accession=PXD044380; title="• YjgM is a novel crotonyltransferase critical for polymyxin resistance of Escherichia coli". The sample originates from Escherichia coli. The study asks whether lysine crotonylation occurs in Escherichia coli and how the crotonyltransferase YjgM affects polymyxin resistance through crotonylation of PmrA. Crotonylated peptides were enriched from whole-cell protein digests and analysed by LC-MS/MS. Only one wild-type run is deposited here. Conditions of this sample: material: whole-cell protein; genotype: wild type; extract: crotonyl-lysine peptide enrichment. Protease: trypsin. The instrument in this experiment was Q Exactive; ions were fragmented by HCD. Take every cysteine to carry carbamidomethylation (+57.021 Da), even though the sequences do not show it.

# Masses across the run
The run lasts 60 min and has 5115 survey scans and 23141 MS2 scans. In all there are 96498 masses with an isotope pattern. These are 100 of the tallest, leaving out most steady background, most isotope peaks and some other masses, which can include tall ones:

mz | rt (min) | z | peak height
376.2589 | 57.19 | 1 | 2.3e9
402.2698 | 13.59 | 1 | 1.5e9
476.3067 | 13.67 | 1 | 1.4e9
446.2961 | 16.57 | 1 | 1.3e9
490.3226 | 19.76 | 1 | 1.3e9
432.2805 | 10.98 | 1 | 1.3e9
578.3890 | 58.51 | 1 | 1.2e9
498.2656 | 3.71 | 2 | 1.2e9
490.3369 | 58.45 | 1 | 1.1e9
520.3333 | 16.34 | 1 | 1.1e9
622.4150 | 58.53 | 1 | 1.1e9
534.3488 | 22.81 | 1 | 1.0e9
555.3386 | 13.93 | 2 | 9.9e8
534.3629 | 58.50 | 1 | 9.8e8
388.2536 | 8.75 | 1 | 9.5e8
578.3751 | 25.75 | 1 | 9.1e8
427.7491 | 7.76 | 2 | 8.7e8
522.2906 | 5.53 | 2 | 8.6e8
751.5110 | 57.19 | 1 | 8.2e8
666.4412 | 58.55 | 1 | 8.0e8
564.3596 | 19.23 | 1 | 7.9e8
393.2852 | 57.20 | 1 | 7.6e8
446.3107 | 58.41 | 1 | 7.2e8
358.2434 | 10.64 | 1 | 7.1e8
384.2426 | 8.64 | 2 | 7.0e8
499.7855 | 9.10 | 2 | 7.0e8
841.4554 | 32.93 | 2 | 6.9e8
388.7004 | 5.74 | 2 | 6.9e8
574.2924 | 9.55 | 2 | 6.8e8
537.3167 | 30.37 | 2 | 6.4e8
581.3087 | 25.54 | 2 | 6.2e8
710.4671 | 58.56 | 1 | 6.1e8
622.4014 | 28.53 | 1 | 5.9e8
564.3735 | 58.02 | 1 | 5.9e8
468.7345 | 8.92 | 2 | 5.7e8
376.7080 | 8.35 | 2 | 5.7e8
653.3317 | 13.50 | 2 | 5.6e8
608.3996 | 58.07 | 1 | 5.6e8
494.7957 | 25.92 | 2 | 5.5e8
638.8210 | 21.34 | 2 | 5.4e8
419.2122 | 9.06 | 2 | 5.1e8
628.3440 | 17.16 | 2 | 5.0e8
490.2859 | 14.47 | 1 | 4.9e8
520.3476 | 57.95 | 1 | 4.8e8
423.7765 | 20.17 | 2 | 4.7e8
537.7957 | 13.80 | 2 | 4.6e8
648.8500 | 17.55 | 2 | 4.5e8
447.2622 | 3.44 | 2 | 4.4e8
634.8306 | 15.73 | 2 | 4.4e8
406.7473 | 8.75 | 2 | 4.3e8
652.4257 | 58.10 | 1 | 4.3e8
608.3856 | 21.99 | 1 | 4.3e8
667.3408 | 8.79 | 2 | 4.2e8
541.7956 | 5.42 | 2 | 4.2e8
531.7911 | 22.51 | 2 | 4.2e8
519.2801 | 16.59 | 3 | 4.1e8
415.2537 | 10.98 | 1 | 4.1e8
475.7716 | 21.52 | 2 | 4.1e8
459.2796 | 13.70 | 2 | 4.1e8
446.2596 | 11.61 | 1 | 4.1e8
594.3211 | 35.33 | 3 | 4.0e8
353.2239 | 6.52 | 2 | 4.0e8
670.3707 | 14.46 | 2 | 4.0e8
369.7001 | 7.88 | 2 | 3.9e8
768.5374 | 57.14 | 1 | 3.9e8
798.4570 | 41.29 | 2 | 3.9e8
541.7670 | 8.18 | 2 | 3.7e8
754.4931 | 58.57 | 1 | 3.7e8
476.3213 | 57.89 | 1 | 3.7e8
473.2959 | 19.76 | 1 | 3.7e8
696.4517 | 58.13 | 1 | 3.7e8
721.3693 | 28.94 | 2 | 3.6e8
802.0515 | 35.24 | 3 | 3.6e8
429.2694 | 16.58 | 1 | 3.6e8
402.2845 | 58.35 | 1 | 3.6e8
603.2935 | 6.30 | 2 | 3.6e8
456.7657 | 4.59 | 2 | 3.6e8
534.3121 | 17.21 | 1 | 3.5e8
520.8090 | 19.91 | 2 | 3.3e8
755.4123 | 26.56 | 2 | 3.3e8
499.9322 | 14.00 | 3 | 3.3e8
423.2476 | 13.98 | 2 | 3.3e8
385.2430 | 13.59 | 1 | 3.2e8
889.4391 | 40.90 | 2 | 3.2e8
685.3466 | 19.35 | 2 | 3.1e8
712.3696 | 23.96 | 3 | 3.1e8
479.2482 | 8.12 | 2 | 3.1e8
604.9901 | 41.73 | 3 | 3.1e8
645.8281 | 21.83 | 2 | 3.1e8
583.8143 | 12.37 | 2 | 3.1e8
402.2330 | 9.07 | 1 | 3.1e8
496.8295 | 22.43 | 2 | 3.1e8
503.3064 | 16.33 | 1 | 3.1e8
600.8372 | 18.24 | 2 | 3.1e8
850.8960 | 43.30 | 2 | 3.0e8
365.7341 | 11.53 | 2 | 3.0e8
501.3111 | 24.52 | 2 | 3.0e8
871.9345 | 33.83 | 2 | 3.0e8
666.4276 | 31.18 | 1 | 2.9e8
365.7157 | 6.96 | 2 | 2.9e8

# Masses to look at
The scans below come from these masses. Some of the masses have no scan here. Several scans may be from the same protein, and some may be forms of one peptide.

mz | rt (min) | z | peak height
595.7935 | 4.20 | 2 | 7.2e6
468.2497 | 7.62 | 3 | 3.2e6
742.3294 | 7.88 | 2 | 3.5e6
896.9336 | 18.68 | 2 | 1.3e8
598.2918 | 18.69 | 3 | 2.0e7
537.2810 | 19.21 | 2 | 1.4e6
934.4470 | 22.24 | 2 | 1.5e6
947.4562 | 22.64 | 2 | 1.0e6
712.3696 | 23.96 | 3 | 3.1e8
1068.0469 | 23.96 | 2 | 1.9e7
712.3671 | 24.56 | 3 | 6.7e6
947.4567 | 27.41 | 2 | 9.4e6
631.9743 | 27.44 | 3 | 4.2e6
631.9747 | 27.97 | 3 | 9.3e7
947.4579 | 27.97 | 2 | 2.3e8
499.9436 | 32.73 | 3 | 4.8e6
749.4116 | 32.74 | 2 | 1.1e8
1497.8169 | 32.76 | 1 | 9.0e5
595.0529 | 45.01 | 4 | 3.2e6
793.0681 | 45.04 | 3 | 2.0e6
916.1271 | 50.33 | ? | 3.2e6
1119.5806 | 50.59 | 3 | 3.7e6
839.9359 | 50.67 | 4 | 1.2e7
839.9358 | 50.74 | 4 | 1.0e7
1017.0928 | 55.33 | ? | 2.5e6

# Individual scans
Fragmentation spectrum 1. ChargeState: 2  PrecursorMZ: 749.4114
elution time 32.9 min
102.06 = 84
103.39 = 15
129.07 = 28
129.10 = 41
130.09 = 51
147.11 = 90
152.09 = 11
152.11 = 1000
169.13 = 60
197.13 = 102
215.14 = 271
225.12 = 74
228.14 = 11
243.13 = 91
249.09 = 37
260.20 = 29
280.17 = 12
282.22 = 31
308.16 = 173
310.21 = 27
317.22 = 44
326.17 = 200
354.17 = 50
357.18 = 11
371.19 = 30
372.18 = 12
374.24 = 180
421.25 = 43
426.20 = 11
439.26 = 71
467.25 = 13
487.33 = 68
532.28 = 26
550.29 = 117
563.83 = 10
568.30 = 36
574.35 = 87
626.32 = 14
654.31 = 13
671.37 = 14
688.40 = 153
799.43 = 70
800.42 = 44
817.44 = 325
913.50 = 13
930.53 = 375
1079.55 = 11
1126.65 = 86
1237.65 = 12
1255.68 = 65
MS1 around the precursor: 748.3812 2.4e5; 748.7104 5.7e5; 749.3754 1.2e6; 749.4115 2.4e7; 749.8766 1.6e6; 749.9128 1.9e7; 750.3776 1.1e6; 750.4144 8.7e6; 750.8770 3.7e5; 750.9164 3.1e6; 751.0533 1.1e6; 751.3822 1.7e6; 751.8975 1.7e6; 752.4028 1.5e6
Proposed peptide: ELEK(cr)LENSLGGIK - near certain
Peak annotations: [(102.06, "a1"), (129.10, "y1-H2O"), (130.09, "y1-NH3"), (147.11, "y1"), (215.14, "a2"), (225.12, "b2-H2O"), (228.14, "int. LGG"), (243.13, "b2"), (260.20, "y2"), (282.22, "int. K(cr)L-CO"), (308.16, "int. EK(cr)-H2O"), (310.21, "int. K(cr)L"), (317.22, "y3"), (326.17, "int. EK(cr)"), (354.17, "b3-H2O"), (357.18, "int. LEN"), (372.18, "b3"), (374.24, "y4"), (421.25, "int. LEK(cr)-H2O"), (439.26, "int. LEK(cr)"), (487.33, "y5"), (550.29, "b4-H2O"), (563.83, "y10++"), (568.30, "b4"), (574.35, "y6"), (671.37, "y7-NH3"), (688.40, "y7"), (799.43, "y8-H2O"), (800.42, "y8-NH3"), (817.44, "y8"), (913.50, "y9-NH3"), (930.53, "y9"), (1126.65, "y10"), (1255.68, "y11")]

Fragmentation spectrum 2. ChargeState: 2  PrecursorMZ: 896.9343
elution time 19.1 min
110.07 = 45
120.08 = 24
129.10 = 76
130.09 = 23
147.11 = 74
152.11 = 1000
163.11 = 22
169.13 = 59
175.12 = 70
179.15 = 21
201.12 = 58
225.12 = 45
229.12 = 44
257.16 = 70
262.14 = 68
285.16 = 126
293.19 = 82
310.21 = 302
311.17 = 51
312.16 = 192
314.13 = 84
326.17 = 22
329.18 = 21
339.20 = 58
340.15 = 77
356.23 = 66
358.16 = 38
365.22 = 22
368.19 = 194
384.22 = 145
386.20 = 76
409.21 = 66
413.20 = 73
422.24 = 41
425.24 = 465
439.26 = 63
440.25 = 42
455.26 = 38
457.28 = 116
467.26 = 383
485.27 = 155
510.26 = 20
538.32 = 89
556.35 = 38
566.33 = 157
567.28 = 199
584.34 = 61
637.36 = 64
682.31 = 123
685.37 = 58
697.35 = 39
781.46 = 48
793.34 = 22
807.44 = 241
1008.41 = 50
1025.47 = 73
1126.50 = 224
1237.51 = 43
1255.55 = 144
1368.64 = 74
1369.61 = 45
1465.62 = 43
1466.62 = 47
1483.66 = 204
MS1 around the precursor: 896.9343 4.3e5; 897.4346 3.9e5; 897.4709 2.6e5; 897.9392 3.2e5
Proposed peptide: LK(cr)DLETQSQDGTFDK - near certain
Peak annotations: [(120.08, "immonium F"), (129.10, "y1-H2O"), (130.09, "y1-NH3"), (147.11, "y1"), (262.14, "y2"), (293.19, "b2-NH3"), (310.21, "b2"), (340.15, "int. DLE-H2O"), (358.16, "int. DLE"), (409.21, "y3"), (425.24, "b3"), (510.26, "y4"), (538.32, "b4"), (567.28, "y5"), (682.31, "y6"), (793.34, "y7-NH3"), (1126.50, "y10"), (1255.55, "y11"), (1368.64, "y12"), (1466.62, "y13-NH3"), (1483.66, "y13")]

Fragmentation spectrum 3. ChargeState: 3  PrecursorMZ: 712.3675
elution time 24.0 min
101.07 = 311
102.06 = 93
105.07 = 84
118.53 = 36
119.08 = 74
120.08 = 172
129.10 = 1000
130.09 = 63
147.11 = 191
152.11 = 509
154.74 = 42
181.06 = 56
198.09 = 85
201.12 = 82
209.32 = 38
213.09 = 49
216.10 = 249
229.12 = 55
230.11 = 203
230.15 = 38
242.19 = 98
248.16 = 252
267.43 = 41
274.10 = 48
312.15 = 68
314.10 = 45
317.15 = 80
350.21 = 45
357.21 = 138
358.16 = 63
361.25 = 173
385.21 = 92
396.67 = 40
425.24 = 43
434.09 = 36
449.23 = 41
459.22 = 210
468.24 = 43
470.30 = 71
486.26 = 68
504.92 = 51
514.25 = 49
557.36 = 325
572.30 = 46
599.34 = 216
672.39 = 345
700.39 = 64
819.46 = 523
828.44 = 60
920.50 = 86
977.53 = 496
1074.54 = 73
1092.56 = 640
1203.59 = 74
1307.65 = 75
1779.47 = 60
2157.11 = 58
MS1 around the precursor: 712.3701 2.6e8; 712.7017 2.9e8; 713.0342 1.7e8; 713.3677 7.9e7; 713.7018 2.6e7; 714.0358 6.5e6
Proposed peptide: LKDLETQSQDGTFDK(cr)LTK - near certain
Peak annotations: [(101.07, "immonium Q"), (102.06, "immonium E"), (120.08, "immonium F"), (129.10, "y1-H2O"), (130.09, "y1-NH3"), (147.11, "y1"), (198.09, "int. QS-H2O"), (201.12, "int. DL-CO"), (216.10, "int. QS"), (229.12, "int. DL"), (230.11, "int. TQ"), (230.15, "y2-H2O"), (242.19, "b2"), (248.16, "y2"), (274.10, "int. DGT"), (312.15, "int. DK(cr)"), (317.15, "int. TQS"), (357.21, "b3"), (358.16, "int. DLE"), (361.25, "y3"), (425.24, "int. DK(cr)L"), (449.23, "b8-H2O++"), (470.30, "b4"), (486.26, "int. KDLE"), (557.36, "y4"), (599.34, "b5"), (672.39, "y5"), (700.39, "b6"), (819.46, "y6"), (828.44, "b7"), (920.50, "y7"), (977.53, "y8"), (1074.54, "y9-H2O"), (1092.56, "y9"), (1203.59, "y10-NH3"), (1307.65, "y11")]

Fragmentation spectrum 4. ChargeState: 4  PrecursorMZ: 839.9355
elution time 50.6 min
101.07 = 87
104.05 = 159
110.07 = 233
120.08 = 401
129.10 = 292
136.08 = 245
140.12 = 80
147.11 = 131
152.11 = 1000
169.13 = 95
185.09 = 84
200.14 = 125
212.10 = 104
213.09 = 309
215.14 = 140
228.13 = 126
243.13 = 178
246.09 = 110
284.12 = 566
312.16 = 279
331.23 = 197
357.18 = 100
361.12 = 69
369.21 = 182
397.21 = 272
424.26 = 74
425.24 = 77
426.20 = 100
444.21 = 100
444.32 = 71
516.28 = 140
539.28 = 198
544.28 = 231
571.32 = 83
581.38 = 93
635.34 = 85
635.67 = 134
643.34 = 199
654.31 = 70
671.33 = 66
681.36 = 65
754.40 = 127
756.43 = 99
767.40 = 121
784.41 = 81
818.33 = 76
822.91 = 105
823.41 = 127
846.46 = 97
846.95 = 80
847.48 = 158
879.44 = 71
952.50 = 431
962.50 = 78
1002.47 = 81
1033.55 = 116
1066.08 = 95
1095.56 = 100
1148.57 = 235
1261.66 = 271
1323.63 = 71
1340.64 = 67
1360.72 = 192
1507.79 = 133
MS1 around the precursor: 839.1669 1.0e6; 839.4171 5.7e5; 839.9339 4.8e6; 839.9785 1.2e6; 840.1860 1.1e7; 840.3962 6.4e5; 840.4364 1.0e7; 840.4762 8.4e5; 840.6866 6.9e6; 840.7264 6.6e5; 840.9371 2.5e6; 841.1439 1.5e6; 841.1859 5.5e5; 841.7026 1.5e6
Proposed peptide: LENSLGGIK(cr)DMGGLPDALFVIDADHEHIAIK - near certain
Peak annotations: [(104.05, "immonium M"), (110.07, "immonium H"), (120.08, "immonium F"), (129.10, "y1-H2O"), (147.11, "y1"), (185.09, "int. PD-CO"), (213.09, "int. PD"), (215.14, "a2"), (228.13, "int. LGG"), (243.13, "b2"), (246.09, "int. MGG"), (284.12, "int. PDA"), (312.16, "int. K(cr)D"), (331.23, "y3"), (357.18, "b3"), (361.12, "int. DMGG"), (397.21, "int. LPDA"), (424.26, "int. GGIK(cr)"), (426.20, "b4-H2O"), (444.21, "b4"), (444.32, "y4"), (539.28, "b5-H2O"), (544.28, "int. PDALF"), (581.38, "y5"), (635.34, "y17+++"), (635.67, "y17+++ isotope"), (643.34, "a7"), (654.31, "b7-NH3"), (671.33, "b7"), (754.40, "y13++"), (767.40, "b8-NH3"), (784.41, "b8"), (846.46, "y15++"), (847.48, "y7"), (952.50, "y17++"), (962.50, "y8"), (1033.55, "y9"), (1066.08, "y20++"), (1095.56, "b10"), (1148.57, "y10"), (1261.66, "y11"), (1323.63, "b13-NH3"), (1340.64, "b13"), (1360.72, "y12"), (1507.79, "y13")]

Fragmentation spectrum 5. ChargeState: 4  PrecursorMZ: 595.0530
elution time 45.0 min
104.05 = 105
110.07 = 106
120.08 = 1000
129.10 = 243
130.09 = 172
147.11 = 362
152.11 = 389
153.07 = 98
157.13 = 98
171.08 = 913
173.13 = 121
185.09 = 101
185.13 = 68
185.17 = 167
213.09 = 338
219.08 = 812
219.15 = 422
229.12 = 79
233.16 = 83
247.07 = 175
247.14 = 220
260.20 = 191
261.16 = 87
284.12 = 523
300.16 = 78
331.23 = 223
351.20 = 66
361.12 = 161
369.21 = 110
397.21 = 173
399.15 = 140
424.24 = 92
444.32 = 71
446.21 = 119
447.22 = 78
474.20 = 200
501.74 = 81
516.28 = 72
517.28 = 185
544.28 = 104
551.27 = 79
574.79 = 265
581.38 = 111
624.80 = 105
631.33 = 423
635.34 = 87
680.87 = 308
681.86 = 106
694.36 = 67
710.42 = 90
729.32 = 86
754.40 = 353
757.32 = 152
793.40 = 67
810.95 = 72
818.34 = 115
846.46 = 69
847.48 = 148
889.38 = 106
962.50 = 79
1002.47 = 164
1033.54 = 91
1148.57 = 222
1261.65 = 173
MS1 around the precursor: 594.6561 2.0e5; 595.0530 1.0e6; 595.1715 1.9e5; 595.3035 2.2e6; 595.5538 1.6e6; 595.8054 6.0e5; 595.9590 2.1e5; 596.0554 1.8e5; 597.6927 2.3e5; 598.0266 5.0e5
Against scan 4, the neutral mass is about 979.53 Da lighter. Shared peaks include that scan's y7, y8, y9, y10, y11, y13++, y15++ and y17+++. Shifted by that mass: scan 4's b13 to 361.12 (b4 here).
Proposed peptide: DMGGLPDALFVIDADHEHIAIK - near certain
Peak annotations: [(104.05, "immonium M"), (110.07, "immonium H"), (120.08, "immonium F"), (129.10, "y1-H2O"), (130.09, "y1-NH3"), (147.11, "y1"), (157.13, "int. AL-CO"), (185.09, "int. PD-CO"), (185.13, "int. AL"), (213.09, "int. PD"), (219.08, "a2"), (219.15, "int. FV-CO"), (229.12, "int. ID"), (233.16, "int. LF-CO"), (247.07, "b2"), (247.14, "int. FV"), (260.20, "y2"), (261.16, "int. LF"), (284.12, "int. PDA"), (300.16, "int. DAL"), (331.23, "y3"), (361.12, "b4"), (397.21, "int. LPDA"), (424.24, "y7++"), (444.32, "y4"), (446.21, "a5"), (447.22, "int. DALF"), (474.20, "b5"), (517.28, "y9++"), (544.28, "int. PDALF"), (574.79, "y10++"), (581.38, "y5"), (631.33, "y11++"), (635.34, "y17+++"), (680.87, "y12++"), (710.42, "y6"), (729.32, "a8"), (754.40, "y13++"), (757.32, "b8"), (810.95, "y14++"), (846.46, "y15++"), (847.48, "y7"), (962.50, "y8"), (1033.54, "y9"), (1148.57, "y10"), (1261.65, "y11")]

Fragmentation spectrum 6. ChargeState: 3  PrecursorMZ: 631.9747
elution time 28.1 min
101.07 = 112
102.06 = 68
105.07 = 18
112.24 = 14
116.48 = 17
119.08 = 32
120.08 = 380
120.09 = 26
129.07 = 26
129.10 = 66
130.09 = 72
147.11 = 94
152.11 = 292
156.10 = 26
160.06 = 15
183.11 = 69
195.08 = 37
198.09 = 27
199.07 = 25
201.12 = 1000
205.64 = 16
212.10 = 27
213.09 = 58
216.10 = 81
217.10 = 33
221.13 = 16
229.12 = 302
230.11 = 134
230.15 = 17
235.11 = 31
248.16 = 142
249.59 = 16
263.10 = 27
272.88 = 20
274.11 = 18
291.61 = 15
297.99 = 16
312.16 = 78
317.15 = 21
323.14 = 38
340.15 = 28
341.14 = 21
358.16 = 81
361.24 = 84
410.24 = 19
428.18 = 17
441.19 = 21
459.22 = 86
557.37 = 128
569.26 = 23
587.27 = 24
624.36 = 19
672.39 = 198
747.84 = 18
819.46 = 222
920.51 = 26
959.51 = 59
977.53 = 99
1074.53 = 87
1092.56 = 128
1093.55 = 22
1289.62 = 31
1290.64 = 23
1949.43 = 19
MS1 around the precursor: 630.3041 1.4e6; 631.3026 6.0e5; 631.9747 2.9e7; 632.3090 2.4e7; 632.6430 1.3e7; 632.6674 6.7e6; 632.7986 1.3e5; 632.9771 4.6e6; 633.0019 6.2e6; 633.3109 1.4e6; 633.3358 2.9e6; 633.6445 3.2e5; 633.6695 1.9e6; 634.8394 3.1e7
Against scan 3, this peptide measures about 241.18 Da lighter. Recurring here: that scan's y2, y3, y4, y5, y6, y7, y8 and y9. Shifted by that mass: scan 3's b4 to 229.12 (b2 here), b5 to 358.16 (b3 here), b7 to 587.27 (b5 here).
Proposed peptide: DLETQSQDGTFDK(cr)LTK - near certain
Peak annotations: [(101.07, "immonium Q"), (102.06, "immonium E"), (120.08, "immonium F"), (129.10, "y1-H2O"), (130.09, "y1-NH3"), (147.11, "y1"), (198.09, "int. QS-H2O"), (201.12, "a2"), (212.10, "int. TQ-H2O"), (216.10, "int. QS"), (229.12, "b2"), (230.11, "int. TQ"), (230.15, "y2-H2O"), (235.11, "int. FD-CO"), (248.16, "y2"), (263.10, "int. FD"), (312.16, "int. DK(cr)"), (317.15, "int. TQS"), (340.15, "b3-H2O"), (358.16, "b3"), (361.24, "y3"), (410.24, "y6++"), (441.19, "b4-H2O"), (557.37, "y4"), (569.26, "b5-H2O"), (587.27, "b5"), (672.39, "y5"), (819.46, "y6"), (920.51, "y7"), (959.51, "y8-H2O"), (977.53, "y8"), (1092.56, "y9")]

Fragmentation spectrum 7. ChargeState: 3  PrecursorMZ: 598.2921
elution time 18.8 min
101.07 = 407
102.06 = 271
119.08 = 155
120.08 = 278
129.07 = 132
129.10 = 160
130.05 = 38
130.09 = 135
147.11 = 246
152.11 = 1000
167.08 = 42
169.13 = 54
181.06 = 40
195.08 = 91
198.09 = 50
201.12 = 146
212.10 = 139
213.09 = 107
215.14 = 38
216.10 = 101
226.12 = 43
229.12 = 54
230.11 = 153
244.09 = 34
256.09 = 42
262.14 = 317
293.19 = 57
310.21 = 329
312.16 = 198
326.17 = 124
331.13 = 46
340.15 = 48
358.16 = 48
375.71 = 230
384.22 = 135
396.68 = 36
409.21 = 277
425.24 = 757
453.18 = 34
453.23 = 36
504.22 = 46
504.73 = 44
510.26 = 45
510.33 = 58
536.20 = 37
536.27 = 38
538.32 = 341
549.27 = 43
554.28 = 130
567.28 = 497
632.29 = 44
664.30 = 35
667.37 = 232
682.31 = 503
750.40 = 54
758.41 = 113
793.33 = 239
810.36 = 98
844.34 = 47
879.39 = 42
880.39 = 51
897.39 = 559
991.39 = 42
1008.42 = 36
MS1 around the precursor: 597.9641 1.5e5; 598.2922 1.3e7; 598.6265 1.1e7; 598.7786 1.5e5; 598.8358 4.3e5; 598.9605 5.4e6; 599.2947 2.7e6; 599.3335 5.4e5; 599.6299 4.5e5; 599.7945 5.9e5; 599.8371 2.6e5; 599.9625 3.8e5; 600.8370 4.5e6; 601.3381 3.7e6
The same neutral mass as scan 2, at another charge and at about the same time. Recurring here: that scan's b3, b4, y1, y2, y3, y4, y5 and y6.
Proposed peptide: LK(cr)DLETQSQDGTFDK - near certain
Peak annotations: [(101.07, "immonium Q"), (102.06, "immonium E"), (120.08, "immonium F"), (129.10, "y1-H2O"), (130.09, "y1-NH3"), (147.11, "y1"), (198.09, "int. QS-H2O"), (201.12, "int. DL-CO"), (212.10, "int. TQ-H2O"), (216.10, "int. QS"), (229.12, "int. DL"), (230.11, "int. TQ"), (244.09, "int. QD"), (262.14, "y2"), (293.19, "b2-NH3"), (310.21, "b2"), (312.16, "int. K(cr)D"), (331.13, "int. SQD"), (340.15, "int. DLE-H2O"), (358.16, "int. DLE"), (375.71, "b6-H2O++"), (396.68, "y7-H2O++"), (409.21, "y3"), (425.24, "b3"), (504.22, "y9-H2O++"), (510.26, "y4"), (510.33, "a4"), (538.32, "b4"), (549.27, "y5-H2O"), (554.28, "int. K(cr)DLE"), (567.28, "y5"), (664.30, "y6-H2O"), (667.37, "b5"), (682.31, "y6"), (750.40, "b6-H2O"), (793.33, "y7-NH3"), (810.36, "y7"), (879.39, "y8-H2O"), (897.39, "y8")]

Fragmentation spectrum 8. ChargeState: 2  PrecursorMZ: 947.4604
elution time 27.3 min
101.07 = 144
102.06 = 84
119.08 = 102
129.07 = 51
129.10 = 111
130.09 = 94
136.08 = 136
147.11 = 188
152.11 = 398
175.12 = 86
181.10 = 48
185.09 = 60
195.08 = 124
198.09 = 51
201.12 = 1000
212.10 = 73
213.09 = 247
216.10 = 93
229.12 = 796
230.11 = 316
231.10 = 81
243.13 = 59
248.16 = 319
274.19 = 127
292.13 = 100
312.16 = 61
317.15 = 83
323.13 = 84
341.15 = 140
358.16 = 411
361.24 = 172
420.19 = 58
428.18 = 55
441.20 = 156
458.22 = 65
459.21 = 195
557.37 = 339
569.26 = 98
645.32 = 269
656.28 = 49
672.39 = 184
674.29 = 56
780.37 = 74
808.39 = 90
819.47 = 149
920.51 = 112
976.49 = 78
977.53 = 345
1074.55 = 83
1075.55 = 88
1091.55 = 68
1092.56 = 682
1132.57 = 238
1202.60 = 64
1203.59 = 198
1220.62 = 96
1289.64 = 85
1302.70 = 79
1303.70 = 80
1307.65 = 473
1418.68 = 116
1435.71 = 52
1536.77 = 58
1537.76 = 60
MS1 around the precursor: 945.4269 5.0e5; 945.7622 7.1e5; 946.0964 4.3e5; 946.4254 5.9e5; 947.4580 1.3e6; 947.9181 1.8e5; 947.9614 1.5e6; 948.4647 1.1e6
Same neutral mass as scan 6, at another charge. The peaks in common include that scan's y2, y3, y4, y5, y6, y7, y8 and y9.
Proposed peptide: DLETQSQDGTFDK(cr)LTK - near certain
Peak annotations: [(101.07, "immonium Q"), (102.06, "immonium E"), (129.10, "y1-H2O"), (130.09, "y1-NH3"), (147.11, "y1"), (198.09, "int. QS-H2O"), (201.12, "a2"), (212.10, "int. TQ-H2O"), (213.09, "int. ET-H2O"), (216.10, "int. QS"), (229.12, "b2"), (230.11, "int. TQ"), (231.10, "int. ET"), (243.13, "int. LE"), (248.16, "y2"), (312.16, "int. DK(cr)"), (317.15, "int. TQS"), (358.16, "b3"), (361.24, "y3"), (441.20, "b4-H2O"), (459.21, "b4"), (557.37, "y4"), (569.26, "b5-H2O"), (645.32, "y11-H2O++"), (656.28, "b6-H2O"), (672.39, "y5"), (674.29, "b6"), (819.47, "y6"), (920.51, "y7"), (977.53, "y8"), (1074.55, "y9-H2O"), (1075.55, "y9-H2O isotope"), (1092.56, "y9"), (1202.60, "y10-H2O"), (1203.59, "y10-NH3"), (1220.62, "y10"), (1289.64, "y11-H2O"), (1307.65, "y11"), (1418.68, "y12-NH3"), (1435.71, "y12"), (1536.77, "y13"), (1537.76, "y13 isotope")]

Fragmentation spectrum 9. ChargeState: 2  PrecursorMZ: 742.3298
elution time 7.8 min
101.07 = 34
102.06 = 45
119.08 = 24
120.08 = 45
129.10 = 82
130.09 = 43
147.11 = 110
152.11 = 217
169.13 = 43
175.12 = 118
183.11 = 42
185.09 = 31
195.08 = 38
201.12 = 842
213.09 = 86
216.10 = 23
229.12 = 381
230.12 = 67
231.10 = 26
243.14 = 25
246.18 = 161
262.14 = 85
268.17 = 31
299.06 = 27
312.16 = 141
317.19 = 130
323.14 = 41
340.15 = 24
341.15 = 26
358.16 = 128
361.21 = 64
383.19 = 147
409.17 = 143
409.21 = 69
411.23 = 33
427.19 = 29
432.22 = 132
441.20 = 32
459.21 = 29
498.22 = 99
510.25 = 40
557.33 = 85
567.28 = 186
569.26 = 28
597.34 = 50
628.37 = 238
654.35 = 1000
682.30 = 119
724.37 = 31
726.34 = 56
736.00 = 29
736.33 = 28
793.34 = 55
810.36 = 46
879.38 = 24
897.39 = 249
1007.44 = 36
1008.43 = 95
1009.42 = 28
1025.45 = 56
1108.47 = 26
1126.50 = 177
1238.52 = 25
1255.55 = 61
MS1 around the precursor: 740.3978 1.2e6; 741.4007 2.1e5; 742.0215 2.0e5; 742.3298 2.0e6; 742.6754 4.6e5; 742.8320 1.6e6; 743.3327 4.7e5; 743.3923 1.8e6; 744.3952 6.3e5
Compared with scan 2, this peptide measures about 309.21 Da lighter. Recurring here: scan 2's y1, y2, y3, y4, y5, y6, y10 and y11. Moved by the same mass: scan 2's b4 to 229.12 (b2 here).
Proposed peptide: DLETQSQDGTFDK - near certain
Peak annotations: [(102.06, "immonium E"), (120.08, "immonium F"), (129.10, "y1-H2O"), (130.09, "y1-NH3"), (147.11, "y1"), (201.12, "a2"), (213.09, "int. ET-H2O"), (216.10, "int. QS"), (229.12, "b2"), (231.10, "int. ET"), (243.14, "int. LE"), (262.14, "y2"), (340.15, "b3-H2O"), (358.16, "b3"), (409.21, "y3"), (441.20, "b4-H2O"), (459.21, "b4"), (510.25, "y4"), (567.28, "y5"), (569.26, "b5-H2O"), (682.30, "y6"), (793.34, "y7-NH3"), (810.36, "y7"), (879.38, "y8-H2O"), (897.39, "y8"), (1007.44, "y9-H2O"), (1008.43, "y9-NH3"), (1025.45, "y9"), (1126.50, "y10"), (1238.52, "y11-NH3"), (1255.55, "y11")]

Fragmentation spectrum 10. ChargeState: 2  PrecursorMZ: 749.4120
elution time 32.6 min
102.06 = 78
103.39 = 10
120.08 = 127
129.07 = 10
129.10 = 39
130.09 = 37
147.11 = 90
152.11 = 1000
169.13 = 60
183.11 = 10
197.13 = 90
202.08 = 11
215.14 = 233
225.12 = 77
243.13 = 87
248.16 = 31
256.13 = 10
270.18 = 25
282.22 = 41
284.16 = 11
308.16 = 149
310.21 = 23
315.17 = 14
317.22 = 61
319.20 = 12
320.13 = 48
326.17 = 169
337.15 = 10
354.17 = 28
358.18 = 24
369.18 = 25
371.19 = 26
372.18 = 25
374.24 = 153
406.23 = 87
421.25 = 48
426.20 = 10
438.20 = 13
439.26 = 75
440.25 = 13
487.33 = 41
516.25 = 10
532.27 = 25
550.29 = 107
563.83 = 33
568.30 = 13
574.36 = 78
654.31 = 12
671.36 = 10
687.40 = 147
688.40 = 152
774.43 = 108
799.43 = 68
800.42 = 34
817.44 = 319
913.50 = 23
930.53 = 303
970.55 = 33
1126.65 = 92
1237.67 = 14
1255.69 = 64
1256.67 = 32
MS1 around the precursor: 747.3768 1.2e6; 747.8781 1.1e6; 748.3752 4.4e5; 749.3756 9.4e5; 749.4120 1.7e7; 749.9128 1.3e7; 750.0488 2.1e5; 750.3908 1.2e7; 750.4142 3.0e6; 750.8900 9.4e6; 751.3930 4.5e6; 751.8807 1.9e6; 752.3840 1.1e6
The same precursor as scan 1 and at about the same time. Shared peaks include scan 1's y5, y6, y7, y8, y9, y10, y10++ and y11.
Proposed peptide: ELEK(cr)LENSLGGIK - near certain
Peak annotations: [(102.06, "a1"), (129.10, "y1-H2O"), (130.09, "y1-NH3"), (147.11, "y1"), (202.08, "int. NS"), (215.14, "a2"), (225.12, "b2-H2O"), (243.13, "b2"), (282.22, "int. K(cr)L-CO"), (308.16, "int. EK(cr)-H2O"), (310.21, "int. K(cr)L"), (315.17, "int. NSL"), (317.22, "y3"), (326.17, "int. EK(cr)"), (354.17, "b3-H2O"), (372.18, "b3"), (374.24, "y4"), (421.25, "int. LEK(cr)-H2O"), (439.26, "int. LEK(cr)"), (487.33, "y5"), (550.29, "b4-H2O"), (563.83, "y10++"), (568.30, "b4"), (574.36, "y6"), (671.36, "y7-NH3"), (688.40, "y7"), (799.43, "y8-H2O"), (800.42, "y8-NH3"), (817.44, "y8"), (913.50, "y9-NH3"), (930.53, "y9"), (1126.65, "y10"), (1237.67, "y11-H2O"), (1255.69, "y11")]

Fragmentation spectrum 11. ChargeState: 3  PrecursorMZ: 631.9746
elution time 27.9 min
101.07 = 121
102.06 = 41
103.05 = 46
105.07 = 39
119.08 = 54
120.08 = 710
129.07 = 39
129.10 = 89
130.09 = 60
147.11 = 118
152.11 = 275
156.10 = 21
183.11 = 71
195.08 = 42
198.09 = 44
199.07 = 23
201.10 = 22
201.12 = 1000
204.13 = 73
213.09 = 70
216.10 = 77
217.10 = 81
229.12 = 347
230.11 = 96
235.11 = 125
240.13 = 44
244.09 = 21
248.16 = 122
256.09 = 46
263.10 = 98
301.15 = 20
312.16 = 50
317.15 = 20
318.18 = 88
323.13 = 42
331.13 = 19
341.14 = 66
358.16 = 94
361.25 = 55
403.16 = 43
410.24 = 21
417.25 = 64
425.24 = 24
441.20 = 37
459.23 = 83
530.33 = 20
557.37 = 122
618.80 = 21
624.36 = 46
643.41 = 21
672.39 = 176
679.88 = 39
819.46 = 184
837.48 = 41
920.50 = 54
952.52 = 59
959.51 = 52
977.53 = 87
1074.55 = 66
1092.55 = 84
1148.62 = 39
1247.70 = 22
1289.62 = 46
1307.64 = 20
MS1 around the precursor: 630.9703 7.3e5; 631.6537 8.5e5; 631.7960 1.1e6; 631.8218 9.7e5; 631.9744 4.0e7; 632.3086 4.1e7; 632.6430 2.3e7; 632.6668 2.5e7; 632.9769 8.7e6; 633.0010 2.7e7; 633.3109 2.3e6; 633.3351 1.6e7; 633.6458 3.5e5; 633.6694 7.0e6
The same precursor as scan 6 and at about the same time. The peaks in common include scan 6's y3, y4, y5, y6, y6++, y7, y8 and y9.
Proposed peptide: DLETQSQDGTFDK(cr)LTK - near certain
Peak annotations: [(101.07, "immonium Q"), (102.06, "immonium E"), (120.08, "immonium F"), (129.10, "y1-H2O"), (130.09, "y1-NH3"), (147.11, "y1"), (198.09, "int. QS-H2O"), (201.12, "a2"), (216.10, "int. QS"), (229.12, "b2"), (230.11, "int. TQ"), (235.11, "int. FD-CO"), (244.09, "int. QD"), (248.16, "y2"), (263.10, "int. FD"), (312.16, "int. DK(cr)"), (317.15, "int. TQS"), (331.13, "int. SQD"), (358.16, "b3"), (361.25, "y3"), (410.24, "y6++"), (425.24, "int. DK(cr)L"), (441.20, "b4-H2O"), (459.23, "int. FDK(cr)"), (557.37, "y4"), (672.39, "y5"), (819.46, "y6"), (920.50, "y7"), (959.51, "y8-H2O"), (977.53, "y8"), (1074.55, "y9-H2O"), (1092.55, "y9"), (1307.64, "y11")]

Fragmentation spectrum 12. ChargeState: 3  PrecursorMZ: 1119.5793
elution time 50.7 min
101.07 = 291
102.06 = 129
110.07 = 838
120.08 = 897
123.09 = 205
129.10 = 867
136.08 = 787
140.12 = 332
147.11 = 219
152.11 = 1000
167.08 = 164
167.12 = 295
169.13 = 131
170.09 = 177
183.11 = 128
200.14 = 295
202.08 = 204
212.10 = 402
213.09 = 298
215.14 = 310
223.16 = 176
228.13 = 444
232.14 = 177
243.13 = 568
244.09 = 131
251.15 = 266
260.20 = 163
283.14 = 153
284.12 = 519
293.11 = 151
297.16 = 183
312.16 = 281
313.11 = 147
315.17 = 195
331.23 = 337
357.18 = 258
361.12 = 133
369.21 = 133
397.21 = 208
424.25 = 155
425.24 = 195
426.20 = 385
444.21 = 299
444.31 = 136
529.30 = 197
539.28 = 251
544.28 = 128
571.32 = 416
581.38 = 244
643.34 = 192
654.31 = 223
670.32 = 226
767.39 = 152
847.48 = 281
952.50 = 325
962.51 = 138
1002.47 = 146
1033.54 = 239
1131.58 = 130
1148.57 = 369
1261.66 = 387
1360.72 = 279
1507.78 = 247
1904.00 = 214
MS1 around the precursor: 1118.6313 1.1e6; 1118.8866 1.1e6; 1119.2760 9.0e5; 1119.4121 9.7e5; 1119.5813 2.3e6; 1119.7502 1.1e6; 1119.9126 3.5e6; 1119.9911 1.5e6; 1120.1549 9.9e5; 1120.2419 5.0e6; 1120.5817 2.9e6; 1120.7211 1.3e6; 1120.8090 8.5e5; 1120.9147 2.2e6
Same neutral mass as scan 4, at another charge and at about the same time. The peaks in common include that scan's y7, y8, y9, y10, y11, y12, y13 and y17++.
Proposed peptide: LENSLGGIK(cr)DMGGLPDALFVIDADHEHIAIK - near certain
Peak annotations: [(102.06, "immonium E"), (110.07, "immonium H"), (120.08, "immonium F"), (129.10, "y1-H2O"), (147.11, "y1"), (202.08, "int. NS"), (213.09, "int. PD"), (215.14, "a2"), (223.16, "int. HI-CO"), (228.13, "int. LGG"), (243.13, "b2"), (244.09, "int. EN"), (251.15, "int. HI"), (260.20, "y2"), (284.12, "int. PDA"), (297.16, "int. NSL-H2O"), (312.16, "int. K(cr)D"), (315.17, "int. NSL"), (331.23, "y3"), (357.18, "b3"), (361.12, "int. DMGG"), (397.21, "int. LPDA"), (424.25, "int. GGIK(cr)"), (425.24, "int. IK(cr)D"), (426.20, "b4-H2O"), (444.21, "b4"), (444.31, "y4"), (539.28, "b5-H2O"), (544.28, "int. PDALF"), (581.38, "y5"), (643.34, "int. PDALFV"), (654.31, "b7-NH3"), (767.39, "b8-NH3"), (847.48, "y7"), (952.50, "y17++"), (962.51, "y8"), (1033.54, "y9"), (1131.58, "y21++"), (1148.57, "y10"), (1261.66, "y11"), (1360.72, "y12"), (1507.78, "y13"), (1904.00, "y17")]

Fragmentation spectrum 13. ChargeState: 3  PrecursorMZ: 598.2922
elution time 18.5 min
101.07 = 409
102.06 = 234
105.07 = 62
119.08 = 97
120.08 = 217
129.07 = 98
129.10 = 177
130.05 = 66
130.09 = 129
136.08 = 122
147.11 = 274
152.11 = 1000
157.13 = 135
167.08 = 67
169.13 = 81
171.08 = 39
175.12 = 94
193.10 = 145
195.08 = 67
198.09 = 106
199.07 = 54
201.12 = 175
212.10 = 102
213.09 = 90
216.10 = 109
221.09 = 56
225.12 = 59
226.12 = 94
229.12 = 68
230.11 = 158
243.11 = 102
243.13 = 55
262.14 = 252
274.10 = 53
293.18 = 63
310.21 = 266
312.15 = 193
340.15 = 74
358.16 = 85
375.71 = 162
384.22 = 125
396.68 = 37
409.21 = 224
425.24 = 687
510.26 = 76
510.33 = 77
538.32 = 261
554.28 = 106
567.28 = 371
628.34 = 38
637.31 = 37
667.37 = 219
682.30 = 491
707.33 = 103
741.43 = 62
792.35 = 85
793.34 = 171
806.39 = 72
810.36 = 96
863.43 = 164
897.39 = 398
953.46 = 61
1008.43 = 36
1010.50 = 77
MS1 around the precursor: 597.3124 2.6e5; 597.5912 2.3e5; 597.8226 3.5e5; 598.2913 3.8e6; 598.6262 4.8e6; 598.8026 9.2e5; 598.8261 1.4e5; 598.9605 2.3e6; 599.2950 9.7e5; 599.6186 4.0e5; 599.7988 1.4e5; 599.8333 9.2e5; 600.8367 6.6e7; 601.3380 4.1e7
The same precursor as scan 7 and at about the same time. The peaks in common include scan 7's y1, y2, y3, y4, y5, y6, y7 and y8.
Proposed peptide: LK(cr)DLETQSQDGTFDK - near certain
Peak annotations: [(101.07, "immonium Q"), (102.06, "immonium E"), (120.08, "immonium F"), (129.10, "y1-H2O"), (130.09, "y1-NH3"), (147.11, "y1"), (198.09, "int. QS-H2O"), (201.12, "int. DL-CO"), (212.10, "int. TQ-H2O"), (216.10, "int. QS"), (225.12, "int. LE-H2O"), (229.12, "int. DL"), (230.11, "int. TQ"), (243.13, "int. LE"), (262.14, "y2"), (274.10, "int. DGT"), (293.18, "b2-NH3"), (310.21, "b2"), (312.15, "int. K(cr)D"), (340.15, "int. DLE-H2O"), (358.16, "int. DLE"), (375.71, "b6-H2O++"), (396.68, "y7-H2O++"), (409.21, "y3"), (425.24, "b3"), (510.26, "y4"), (510.33, "a4"), (538.32, "b4"), (554.28, "int. K(cr)DLE"), (567.28, "y5"), (667.37, "b5"), (682.30, "y6"), (792.35, "y7-H2O"), (793.34, "y7-NH3"), (810.36, "y7"), (897.39, "y8"), (1008.43, "y9-NH3")]

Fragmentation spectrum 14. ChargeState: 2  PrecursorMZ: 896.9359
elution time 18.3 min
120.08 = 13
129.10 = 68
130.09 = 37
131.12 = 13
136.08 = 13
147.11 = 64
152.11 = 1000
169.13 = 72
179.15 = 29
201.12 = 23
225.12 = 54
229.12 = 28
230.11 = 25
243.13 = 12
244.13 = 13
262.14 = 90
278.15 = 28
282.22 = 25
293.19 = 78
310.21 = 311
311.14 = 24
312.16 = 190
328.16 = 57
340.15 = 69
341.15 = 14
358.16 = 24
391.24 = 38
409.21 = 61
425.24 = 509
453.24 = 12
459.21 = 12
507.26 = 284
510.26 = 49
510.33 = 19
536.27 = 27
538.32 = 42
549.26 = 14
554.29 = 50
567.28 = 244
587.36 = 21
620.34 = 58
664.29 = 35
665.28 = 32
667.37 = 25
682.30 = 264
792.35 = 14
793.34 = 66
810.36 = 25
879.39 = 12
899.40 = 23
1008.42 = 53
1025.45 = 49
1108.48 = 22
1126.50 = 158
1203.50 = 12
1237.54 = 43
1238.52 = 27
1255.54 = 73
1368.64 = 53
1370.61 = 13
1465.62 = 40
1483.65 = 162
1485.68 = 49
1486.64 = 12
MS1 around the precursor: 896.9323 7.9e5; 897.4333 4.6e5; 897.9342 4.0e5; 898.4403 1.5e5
Same neutral mass as scan 13, at another charge and at about the same time. Shared peaks include that scan's b5, y1, y2, y3, y4, y5, y6 and y7.
Proposed peptide: LK(cr)DLETQSQDGTFDK - near certain
Peak annotations: [(120.08, "immonium F"), (129.10, "y1-H2O"), (130.09, "y1-NH3"), (147.11, "y1"), (201.12, "int. DL-CO"), (225.12, "int. LE-H2O"), (229.12, "int. DL"), (230.11, "int. TQ"), (243.13, "int. LE"), (244.13, "y2-H2O"), (262.14, "y2"), (282.22, "a2"), (293.19, "b2-NH3"), (310.21, "b2"), (312.16, "int. K(cr)D"), (340.15, "int. DLE-H2O"), (358.16, "int. DLE"), (409.21, "y3"), (425.24, "b3"), (459.21, "int. DLET"), (510.26, "y4"), (510.33, "a4"), (538.32, "b4"), (549.26, "y5-H2O"), (554.29, "int. K(cr)DLE"), (567.28, "y5"), (665.28, "y6-NH3"), (667.37, "b5"), (682.30, "y6"), (792.35, "y7-H2O"), (793.34, "y7-NH3"), (810.36, "y7"), (879.39, "y8-H2O"), (1008.42, "y9-NH3"), (1025.45, "y9"), (1108.48, "y10-H2O"), (1126.50, "y10"), (1237.54, "y11-H2O"), (1238.52, "y11-NH3"), (1255.54, "y11"), (1483.65, "y13")]

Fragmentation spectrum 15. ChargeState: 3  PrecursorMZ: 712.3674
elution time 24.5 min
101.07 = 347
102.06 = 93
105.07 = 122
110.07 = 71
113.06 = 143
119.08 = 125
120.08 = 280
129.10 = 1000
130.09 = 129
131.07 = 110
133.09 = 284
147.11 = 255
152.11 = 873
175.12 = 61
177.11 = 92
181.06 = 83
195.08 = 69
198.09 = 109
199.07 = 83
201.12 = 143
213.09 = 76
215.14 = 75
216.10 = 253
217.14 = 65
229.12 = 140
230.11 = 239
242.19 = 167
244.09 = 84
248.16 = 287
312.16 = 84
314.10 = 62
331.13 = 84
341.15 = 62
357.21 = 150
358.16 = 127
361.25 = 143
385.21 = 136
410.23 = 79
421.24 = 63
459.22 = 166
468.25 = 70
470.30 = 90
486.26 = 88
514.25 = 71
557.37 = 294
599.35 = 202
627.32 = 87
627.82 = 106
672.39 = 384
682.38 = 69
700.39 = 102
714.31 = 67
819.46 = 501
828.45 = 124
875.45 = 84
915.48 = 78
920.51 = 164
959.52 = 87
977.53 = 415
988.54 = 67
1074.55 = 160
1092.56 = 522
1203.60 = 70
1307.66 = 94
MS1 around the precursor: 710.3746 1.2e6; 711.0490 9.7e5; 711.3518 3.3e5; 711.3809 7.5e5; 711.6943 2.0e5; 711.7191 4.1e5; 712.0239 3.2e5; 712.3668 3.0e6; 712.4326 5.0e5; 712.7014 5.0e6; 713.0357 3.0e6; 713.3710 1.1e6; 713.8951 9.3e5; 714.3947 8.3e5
The same precursor as scan 3. The peaks in common include scan 3's y3, y4, y5, y6, y7, y8, y9 and y11.
Proposed peptide: LKDLETQSQDGTFDK(cr)LTK - near certain
Peak annotations: [(101.07, "immonium Q"), (102.06, "immonium E"), (120.08, "immonium F"), (129.10, "y1-H2O"), (130.09, "y1-NH3"), (147.11, "y1"), (198.09, "int. QS-H2O"), (201.12, "int. DL-CO"), (215.14, "int. LT"), (216.10, "int. QS"), (229.12, "int. DL"), (230.11, "int. TQ"), (242.19, "b2"), (244.09, "int. QD"), (248.16, "y2"), (312.16, "int. DK(cr)"), (331.13, "int. SQD"), (357.21, "b3"), (358.16, "int. DLE"), (361.25, "y3"), (410.23, "y6++"), (459.22, "int. FDK(cr)"), (470.30, "b4"), (486.26, "int. KDLE"), (557.37, "y4"), (599.35, "b5"), (672.39, "y5"), (682.38, "b6-H2O"), (700.39, "b6"), (819.46, "y6"), (828.45, "b7"), (915.48, "b8"), (920.51, "y7"), (959.52, "y8-H2O"), (977.53, "y8"), (1074.55, "y9-H2O"), (1092.56, "y9"), (1203.60, "y10-NH3"), (1307.66, "y11")]

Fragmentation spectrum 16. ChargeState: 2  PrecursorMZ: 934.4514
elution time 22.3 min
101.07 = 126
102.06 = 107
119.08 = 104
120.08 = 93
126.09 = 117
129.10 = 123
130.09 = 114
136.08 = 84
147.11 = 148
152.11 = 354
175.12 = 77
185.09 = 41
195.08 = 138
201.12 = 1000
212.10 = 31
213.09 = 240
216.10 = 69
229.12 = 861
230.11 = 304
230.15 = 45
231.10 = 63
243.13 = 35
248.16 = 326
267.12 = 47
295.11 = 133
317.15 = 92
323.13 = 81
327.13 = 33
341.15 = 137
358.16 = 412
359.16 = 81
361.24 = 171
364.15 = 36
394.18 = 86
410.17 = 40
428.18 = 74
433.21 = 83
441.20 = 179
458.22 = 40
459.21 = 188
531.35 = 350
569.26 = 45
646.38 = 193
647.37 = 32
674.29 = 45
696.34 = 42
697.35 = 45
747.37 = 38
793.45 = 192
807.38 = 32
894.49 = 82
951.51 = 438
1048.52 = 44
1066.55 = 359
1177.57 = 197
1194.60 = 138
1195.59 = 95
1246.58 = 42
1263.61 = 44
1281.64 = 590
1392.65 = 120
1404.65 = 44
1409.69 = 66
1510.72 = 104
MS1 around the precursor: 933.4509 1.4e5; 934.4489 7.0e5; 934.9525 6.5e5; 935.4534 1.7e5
Compared with scan 11, this peptide measures about 26.01 Da lighter. Recurring here: that scan's b2, b3, y1, y2 and y3. Moved by the same mass: that scan's y4 to 531.35, y5 to 646.38, y6 to 793.45, y7 to 894.49, y8 to 951.51.
Proposed peptide: DLETQSQDGTFDK(ac)LTK - very likely
Peak annotations: [(101.07, "immonium Q"), (102.06, "immonium E"), (120.08, "immonium F"), (126.09, "immonium K(ac)-NH3"), (129.10, "y1-H2O"), (130.09, "y1-NH3"), (147.11, "y1"), (201.12, "a2"), (212.10, "int. TQ-H2O"), (213.09, "int. ET-H2O"), (216.10, "int. QS"), (229.12, "b2"), (230.11, "int. TQ"), (230.15, "y2-H2O"), (231.10, "int. ET"), (243.13, "int. LE"), (248.16, "y2"), (317.15, "int. TQS"), (341.15, "int. ETQ-H2O"), (358.16, "b3"), (359.16, "int. ETQ"), (361.24, "y3"), (364.15, "int. TFD"), (433.21, "int. FDK(ac)"), (441.20, "b4-H2O"), (459.21, "b4"), (531.35, "y4"), (569.26, "b5-H2O"), (646.38, "y5"), (674.29, "b6"), (696.34, "y12-H2O++"), (747.37, "y13-NH3++"), (793.45, "y6"), (894.49, "y7"), (951.51, "y8"), (1048.52, "y9-H2O"), (1066.55, "y9"), (1177.57, "y10-NH3"), (1194.60, "y10"), (1263.61, "y11-H2O"), (1281.64, "y11"), (1392.65, "y12-NH3"), (1409.69, "y12"), (1510.72, "y13")]

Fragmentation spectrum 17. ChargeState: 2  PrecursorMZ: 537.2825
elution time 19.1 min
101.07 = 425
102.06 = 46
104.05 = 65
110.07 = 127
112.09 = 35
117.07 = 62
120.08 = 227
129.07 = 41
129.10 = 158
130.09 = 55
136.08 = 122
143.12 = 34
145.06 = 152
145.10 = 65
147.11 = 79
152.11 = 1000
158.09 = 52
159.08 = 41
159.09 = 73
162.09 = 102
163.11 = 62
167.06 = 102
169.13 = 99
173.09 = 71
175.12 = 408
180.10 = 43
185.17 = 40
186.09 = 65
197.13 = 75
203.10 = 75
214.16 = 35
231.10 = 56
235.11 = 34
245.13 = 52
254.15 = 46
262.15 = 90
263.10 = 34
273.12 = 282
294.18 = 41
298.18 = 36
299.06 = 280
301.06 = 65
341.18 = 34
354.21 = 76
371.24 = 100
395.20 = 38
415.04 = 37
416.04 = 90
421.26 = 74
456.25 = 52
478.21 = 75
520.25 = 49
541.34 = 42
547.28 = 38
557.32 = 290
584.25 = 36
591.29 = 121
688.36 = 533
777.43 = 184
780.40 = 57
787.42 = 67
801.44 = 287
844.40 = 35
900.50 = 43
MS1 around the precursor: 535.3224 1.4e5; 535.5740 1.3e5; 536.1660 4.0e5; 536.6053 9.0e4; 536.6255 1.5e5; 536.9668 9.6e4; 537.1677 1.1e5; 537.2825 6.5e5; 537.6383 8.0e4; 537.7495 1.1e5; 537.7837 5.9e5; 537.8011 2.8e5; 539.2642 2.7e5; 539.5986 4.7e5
Proposed peptide: SGQIMWK(cr)R - near certain
Peak annotations: [(101.07, "immonium Q"), (104.05, "immonium M"), (112.09, "immonium R-NH3"), (117.07, "a2"), (145.06, "b2"), (158.09, "y1-NH3"), (159.09, "immonium W"), (175.12, "y1"), (245.13, "a3"), (273.12, "b3"), (354.21, "y2-NH3"), (371.24, "y2"), (557.32, "y3"), (688.36, "y4"), (801.44, "y5")]

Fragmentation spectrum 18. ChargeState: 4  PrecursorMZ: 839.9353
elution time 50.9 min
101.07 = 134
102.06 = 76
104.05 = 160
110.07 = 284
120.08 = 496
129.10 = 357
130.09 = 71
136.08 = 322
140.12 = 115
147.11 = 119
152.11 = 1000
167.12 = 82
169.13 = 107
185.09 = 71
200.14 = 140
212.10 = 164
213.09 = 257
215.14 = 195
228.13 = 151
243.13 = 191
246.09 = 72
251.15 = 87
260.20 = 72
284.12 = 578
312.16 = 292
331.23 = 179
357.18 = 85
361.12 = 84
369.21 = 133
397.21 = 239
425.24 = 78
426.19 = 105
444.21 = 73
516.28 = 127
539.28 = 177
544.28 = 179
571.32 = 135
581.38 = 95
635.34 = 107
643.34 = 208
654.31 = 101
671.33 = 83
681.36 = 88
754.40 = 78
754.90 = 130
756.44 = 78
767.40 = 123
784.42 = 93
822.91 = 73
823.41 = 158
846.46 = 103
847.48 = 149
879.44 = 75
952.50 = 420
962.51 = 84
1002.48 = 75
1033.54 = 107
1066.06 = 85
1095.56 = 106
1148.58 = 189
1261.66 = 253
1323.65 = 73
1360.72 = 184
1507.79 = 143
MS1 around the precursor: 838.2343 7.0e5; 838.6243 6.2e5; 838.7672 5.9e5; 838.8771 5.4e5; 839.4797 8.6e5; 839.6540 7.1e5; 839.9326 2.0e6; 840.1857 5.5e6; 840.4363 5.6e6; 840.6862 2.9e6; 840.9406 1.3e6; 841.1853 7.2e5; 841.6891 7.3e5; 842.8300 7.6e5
The same precursor as scan 4 and at about the same time. Recurring here: scan 4's y11, y12, y13, y13++, y15++, y17++, y17+++ and y20++.
Proposed peptide: LENSLGGIK(cr)DMGGLPDALFVIDADHEHIAIK - near certain
Peak annotations: [(102.06, "immonium E"), (104.05, "immonium M"), (110.07, "immonium H"), (120.08, "immonium F"), (129.10, "y1-H2O"), (130.09, "y1-NH3"), (147.11, "y1"), (185.09, "int. PD-CO"), (213.09, "int. PD"), (215.14, "a2"), (228.13, "int. LGG"), (243.13, "b2"), (246.09, "int. MGG"), (251.15, "int. HI"), (260.20, "y2"), (284.12, "int. PDA"), (312.16, "int. K(cr)D"), (331.23, "y3"), (357.18, "b3"), (361.12, "int. DMGG"), (397.21, "int. LPDA"), (425.24, "int. IK(cr)D"), (426.19, "b4-H2O"), (444.21, "b4"), (539.28, "b5-H2O"), (544.28, "int. PDALF"), (581.38, "y5"), (635.34, "y17+++"), (643.34, "a7"), (654.31, "b7-NH3"), (671.33, "b7"), (754.40, "y13++"), (754.90, "y13++ isotope"), (767.40, "b8-NH3"), (784.42, "b8"), (846.46, "y15++"), (847.48, "y7"), (952.50, "y17++"), (962.51, "y8"), (1033.54, "y9"), (1066.06, "y20++"), (1095.56, "b10"), (1148.58, "y10"), (1261.66, "y11"), (1323.65, "b13-NH3"), (1360.72, "y12"), (1507.79, "y13")]

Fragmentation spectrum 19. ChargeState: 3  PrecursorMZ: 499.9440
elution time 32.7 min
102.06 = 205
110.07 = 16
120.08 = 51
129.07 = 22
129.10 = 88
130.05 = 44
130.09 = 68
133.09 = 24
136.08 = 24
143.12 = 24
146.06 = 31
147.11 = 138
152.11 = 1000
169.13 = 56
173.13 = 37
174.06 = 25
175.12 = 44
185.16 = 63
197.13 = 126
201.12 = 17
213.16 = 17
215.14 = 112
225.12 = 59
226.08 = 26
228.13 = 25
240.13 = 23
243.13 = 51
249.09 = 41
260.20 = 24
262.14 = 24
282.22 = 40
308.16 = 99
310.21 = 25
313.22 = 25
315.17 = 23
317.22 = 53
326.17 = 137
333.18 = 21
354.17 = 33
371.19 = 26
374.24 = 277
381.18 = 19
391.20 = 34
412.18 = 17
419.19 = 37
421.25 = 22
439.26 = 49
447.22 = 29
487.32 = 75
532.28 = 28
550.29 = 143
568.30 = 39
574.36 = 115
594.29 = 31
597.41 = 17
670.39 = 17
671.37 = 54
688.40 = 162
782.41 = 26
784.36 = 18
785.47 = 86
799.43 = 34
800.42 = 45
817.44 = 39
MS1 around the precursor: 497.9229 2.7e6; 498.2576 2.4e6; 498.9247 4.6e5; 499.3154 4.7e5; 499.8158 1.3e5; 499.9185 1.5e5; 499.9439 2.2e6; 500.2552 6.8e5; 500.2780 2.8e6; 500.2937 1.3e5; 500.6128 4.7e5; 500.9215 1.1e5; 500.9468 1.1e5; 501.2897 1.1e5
Same neutral mass as scan 10, at another charge and at about the same time. The peaks in common include scan 10's b4, y1, y3, y4, y5, y6, y7 and y8.
Proposed peptide: ELEK(cr)LENSLGGIK - near certain
Peak annotations: [(102.06, "a1"), (129.10, "y1-H2O"), (130.09, "y1-NH3"), (147.11, "y1"), (215.14, "a2"), (225.12, "b2-H2O"), (228.13, "int. LGG"), (243.13, "b2"), (260.20, "y2"), (315.17, "int. NSL"), (317.22, "y3"), (354.17, "b3-H2O"), (374.24, "y4"), (421.25, "int. LEK(cr)-H2O"), (439.26, "int. LEK(cr)"), (487.32, "y5"), (550.29, "b4-H2O"), (568.30, "b4"), (574.36, "y6"), (670.39, "y7-H2O"), (671.37, "y7-NH3"), (688.40, "y7"), (799.43, "y8-H2O"), (800.42, "y8-NH3"), (817.44, "y8")]

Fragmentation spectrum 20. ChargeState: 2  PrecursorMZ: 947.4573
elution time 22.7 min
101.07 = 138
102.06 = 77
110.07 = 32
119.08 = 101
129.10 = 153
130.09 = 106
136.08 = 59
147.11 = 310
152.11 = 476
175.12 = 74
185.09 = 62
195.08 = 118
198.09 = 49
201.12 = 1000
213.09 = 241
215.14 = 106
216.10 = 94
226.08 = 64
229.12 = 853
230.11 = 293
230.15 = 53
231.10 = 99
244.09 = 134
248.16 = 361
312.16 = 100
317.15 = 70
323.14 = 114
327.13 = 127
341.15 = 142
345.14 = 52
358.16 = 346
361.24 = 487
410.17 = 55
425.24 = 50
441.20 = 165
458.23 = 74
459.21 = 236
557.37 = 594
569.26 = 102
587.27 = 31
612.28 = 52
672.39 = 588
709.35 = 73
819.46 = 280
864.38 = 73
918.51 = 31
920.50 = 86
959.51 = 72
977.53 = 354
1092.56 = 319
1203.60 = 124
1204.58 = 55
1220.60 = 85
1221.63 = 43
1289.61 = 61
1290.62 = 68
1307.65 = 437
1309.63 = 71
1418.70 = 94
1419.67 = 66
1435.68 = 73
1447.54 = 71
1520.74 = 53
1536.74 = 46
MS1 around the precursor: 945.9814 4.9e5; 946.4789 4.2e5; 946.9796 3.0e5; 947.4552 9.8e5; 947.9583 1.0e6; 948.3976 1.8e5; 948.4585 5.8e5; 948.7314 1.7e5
Same neutral mass as scan 11, in a different charge state, but 5 min earlier. Shared peaks include scan 11's y3, y4, y5, y6, y7, y8, y9 and y11.
Proposed peptide: DLETQSQDGTFDK(cr)LTK - near certain
Peak annotations: [(101.07, "immonium Q"), (102.06, "immonium E"), (129.10, "y1-H2O"), (130.09, "y1-NH3"), (147.11, "y1"), (198.09, "int. QS-H2O"), (201.12, "a2"), (213.09, "int. ET-H2O"), (215.14, "int. LT"), (216.10, "int. QS"), (229.12, "b2"), (230.11, "int. TQ"), (230.15, "y2-H2O"), (231.10, "int. ET"), (244.09, "int. QD"), (248.16, "y2"), (312.16, "int. DK(cr)"), (317.15, "int. TQS"), (358.16, "b3"), (361.24, "y3"), (425.24, "int. DK(cr)L"), (441.20, "b4-H2O"), (459.21, "b4"), (557.37, "y4"), (569.26, "b5-H2O"), (587.27, "b5"), (672.39, "y5"), (709.35, "y12-H2O++"), (819.46, "y6"), (920.50, "y7"), (977.53, "y8"), (1092.56, "y9"), (1203.60, "y10-NH3"), (1220.60, "y10"), (1290.62, "y11-NH3"), (1307.65, "y11")]

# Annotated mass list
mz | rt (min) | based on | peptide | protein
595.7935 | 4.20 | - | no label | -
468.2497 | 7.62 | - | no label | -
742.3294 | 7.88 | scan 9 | DLETQSQDGTFDK | rpsB
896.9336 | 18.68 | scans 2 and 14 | LK(cr)DLETQSQDGTFDK | rpsB
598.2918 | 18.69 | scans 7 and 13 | LK(cr)DLETQSQDGTFDK | rpsB
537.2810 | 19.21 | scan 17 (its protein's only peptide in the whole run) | SGQIMWK(cr)R | bamB (rests on one peptide)
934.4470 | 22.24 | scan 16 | DLETQSQDGTFDK(ac)LTK | rpsB
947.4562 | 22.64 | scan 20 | DLETQSQDGTFDK(cr)LTK | rpsB
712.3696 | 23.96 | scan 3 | LKDLETQSQDGTFDK(cr)LTK | rpsB
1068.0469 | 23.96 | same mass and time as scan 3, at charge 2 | LKDLETQSQDGTFDK(cr)LTK | rpsB
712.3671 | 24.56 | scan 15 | LKDLETQSQDGTFDK(cr)LTK | rpsB
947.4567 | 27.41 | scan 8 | DLETQSQDGTFDK(cr)LTK | rpsB
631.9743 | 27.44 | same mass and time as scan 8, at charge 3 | DLETQSQDGTFDK(cr)LTK | rpsB
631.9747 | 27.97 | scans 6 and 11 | DLETQSQDGTFDK(cr)LTK | rpsB
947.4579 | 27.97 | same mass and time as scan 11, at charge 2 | DLETQSQDGTFDK(cr)LTK | rpsB
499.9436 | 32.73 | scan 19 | ELEK(cr)LENSLGGIK | rpsB
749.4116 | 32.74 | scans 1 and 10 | ELEK(cr)LENSLGGIK | rpsB
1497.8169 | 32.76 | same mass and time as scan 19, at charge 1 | ELEK(cr)LENSLGGIK | rpsB
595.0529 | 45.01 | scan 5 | DMGGLPDALFVIDADHEHIAIK | rpsB
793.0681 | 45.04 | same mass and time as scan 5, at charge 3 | DMGGLPDALFVIDADHEHIAIK | rpsB
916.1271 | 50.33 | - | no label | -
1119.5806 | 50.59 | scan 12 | LENSLGGIK(cr)DMGGLPDALFVIDADHEHIAIK | rpsB
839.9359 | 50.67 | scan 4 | LENSLGGIK(cr)DMGGLPDALFVIDADHEHIAIK | rpsB
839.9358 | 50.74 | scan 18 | LENSLGGIK(cr)DMGGLPDALFVIDADHEHIAIK | rpsB
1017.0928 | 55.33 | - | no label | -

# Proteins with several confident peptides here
- Scans 1, 2, 3, 4, 5, 6, 7, 8, 9, 10, 11, 12, 13, 14, 15, 16, 18, 19 and 20: 7 peptides of Small ribosomal subunit protein uS2 (rpsB, P0A7V2). These scans cover residues 114-131 and 140-174 of its 241 residues.